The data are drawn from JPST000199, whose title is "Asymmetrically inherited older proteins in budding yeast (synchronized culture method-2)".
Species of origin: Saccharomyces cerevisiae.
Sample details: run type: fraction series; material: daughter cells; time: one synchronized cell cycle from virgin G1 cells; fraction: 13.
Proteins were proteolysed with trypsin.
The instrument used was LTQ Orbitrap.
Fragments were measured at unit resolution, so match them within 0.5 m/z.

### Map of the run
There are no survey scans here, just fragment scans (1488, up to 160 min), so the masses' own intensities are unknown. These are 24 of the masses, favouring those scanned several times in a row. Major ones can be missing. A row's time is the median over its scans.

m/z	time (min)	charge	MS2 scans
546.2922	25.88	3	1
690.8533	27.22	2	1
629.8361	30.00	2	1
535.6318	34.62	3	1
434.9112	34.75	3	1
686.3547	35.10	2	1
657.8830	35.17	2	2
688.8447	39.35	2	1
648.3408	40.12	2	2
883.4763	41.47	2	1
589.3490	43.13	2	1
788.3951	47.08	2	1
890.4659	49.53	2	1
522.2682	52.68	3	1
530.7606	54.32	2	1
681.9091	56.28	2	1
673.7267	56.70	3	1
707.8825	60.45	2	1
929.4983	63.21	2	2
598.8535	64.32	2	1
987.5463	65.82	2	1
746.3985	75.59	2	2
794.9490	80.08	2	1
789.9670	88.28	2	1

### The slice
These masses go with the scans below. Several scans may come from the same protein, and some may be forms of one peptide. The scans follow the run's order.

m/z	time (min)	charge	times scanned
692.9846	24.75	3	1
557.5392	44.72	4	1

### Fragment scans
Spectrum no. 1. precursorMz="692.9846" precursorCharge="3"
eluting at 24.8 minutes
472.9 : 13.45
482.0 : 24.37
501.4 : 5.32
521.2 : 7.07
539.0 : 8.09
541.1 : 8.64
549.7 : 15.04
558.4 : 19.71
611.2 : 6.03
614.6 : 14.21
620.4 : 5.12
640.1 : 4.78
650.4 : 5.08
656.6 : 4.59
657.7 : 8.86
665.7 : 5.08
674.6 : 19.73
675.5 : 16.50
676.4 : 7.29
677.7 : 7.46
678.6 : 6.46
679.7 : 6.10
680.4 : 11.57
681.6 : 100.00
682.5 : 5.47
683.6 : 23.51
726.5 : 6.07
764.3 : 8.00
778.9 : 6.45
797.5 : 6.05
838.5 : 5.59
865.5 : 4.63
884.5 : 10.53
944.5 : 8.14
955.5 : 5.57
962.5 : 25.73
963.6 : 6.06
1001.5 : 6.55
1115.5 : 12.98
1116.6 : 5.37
Top hit: NTVHSNGQYNPTNETSGTR
Certainty: 90%
From: Bud site selection protein 9 (BUD9, P53226)
Fragment ions:
y9	962.5
y9^2	482.0
b10^2	558.4
y9-H2O^2	472.9
b10	1115.5
b12^2	657.7
y10^2	539.0
y7	764.3
b9	1001.5
b14^2	778.9
y9 isotope	963.6
b8	838.5
b10 isotope	1116.6
b9^2	501.4
y11^2	620.4
y6	650.4
y8	865.5

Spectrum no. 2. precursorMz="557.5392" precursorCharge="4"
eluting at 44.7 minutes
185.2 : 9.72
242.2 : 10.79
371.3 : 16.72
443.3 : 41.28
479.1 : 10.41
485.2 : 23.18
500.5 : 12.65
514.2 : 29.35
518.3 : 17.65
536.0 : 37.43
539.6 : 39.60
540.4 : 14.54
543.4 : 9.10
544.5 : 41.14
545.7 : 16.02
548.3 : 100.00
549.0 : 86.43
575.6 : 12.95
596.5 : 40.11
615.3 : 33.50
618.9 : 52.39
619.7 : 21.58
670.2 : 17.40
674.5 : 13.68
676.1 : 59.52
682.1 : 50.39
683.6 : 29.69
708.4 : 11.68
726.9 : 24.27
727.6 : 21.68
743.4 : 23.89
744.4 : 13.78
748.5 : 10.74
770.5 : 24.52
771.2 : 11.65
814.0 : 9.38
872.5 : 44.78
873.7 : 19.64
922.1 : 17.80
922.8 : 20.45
Top hit: SPSIDTSSSESNSLHHVVPIK(+6.02)
Certainty: 99%
From: Transposon Ty1-ER2 Gag-Pol polyprotein (TY1B-ER2, Q03619) (or a close relative)
Fragment ions:
y11^2	618.9
y19^3	682.1
b12^2	596.5
b11^2	539.6
y17^3	615.3
y12^2	683.6
y14^3	514.2
y14^2	770.5
y13^2	726.9
y13^3	485.2
y17^2	922.1
y9^2	518.3
y12-H2O^2	674.5
y10^2	575.6
b2	185.2
y15^2	814.0
y5-H2O or y15^3	543.4

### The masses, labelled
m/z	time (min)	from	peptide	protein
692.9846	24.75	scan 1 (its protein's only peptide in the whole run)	NTVHSNGQYNPTNETSGTR	BUD9 (rests on one peptide)
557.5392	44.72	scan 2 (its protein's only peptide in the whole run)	SPSIDTSSSESNSLHHVVPIK(+6.02)	TY1B-ER2 (or a close relative) (rests on one peptide)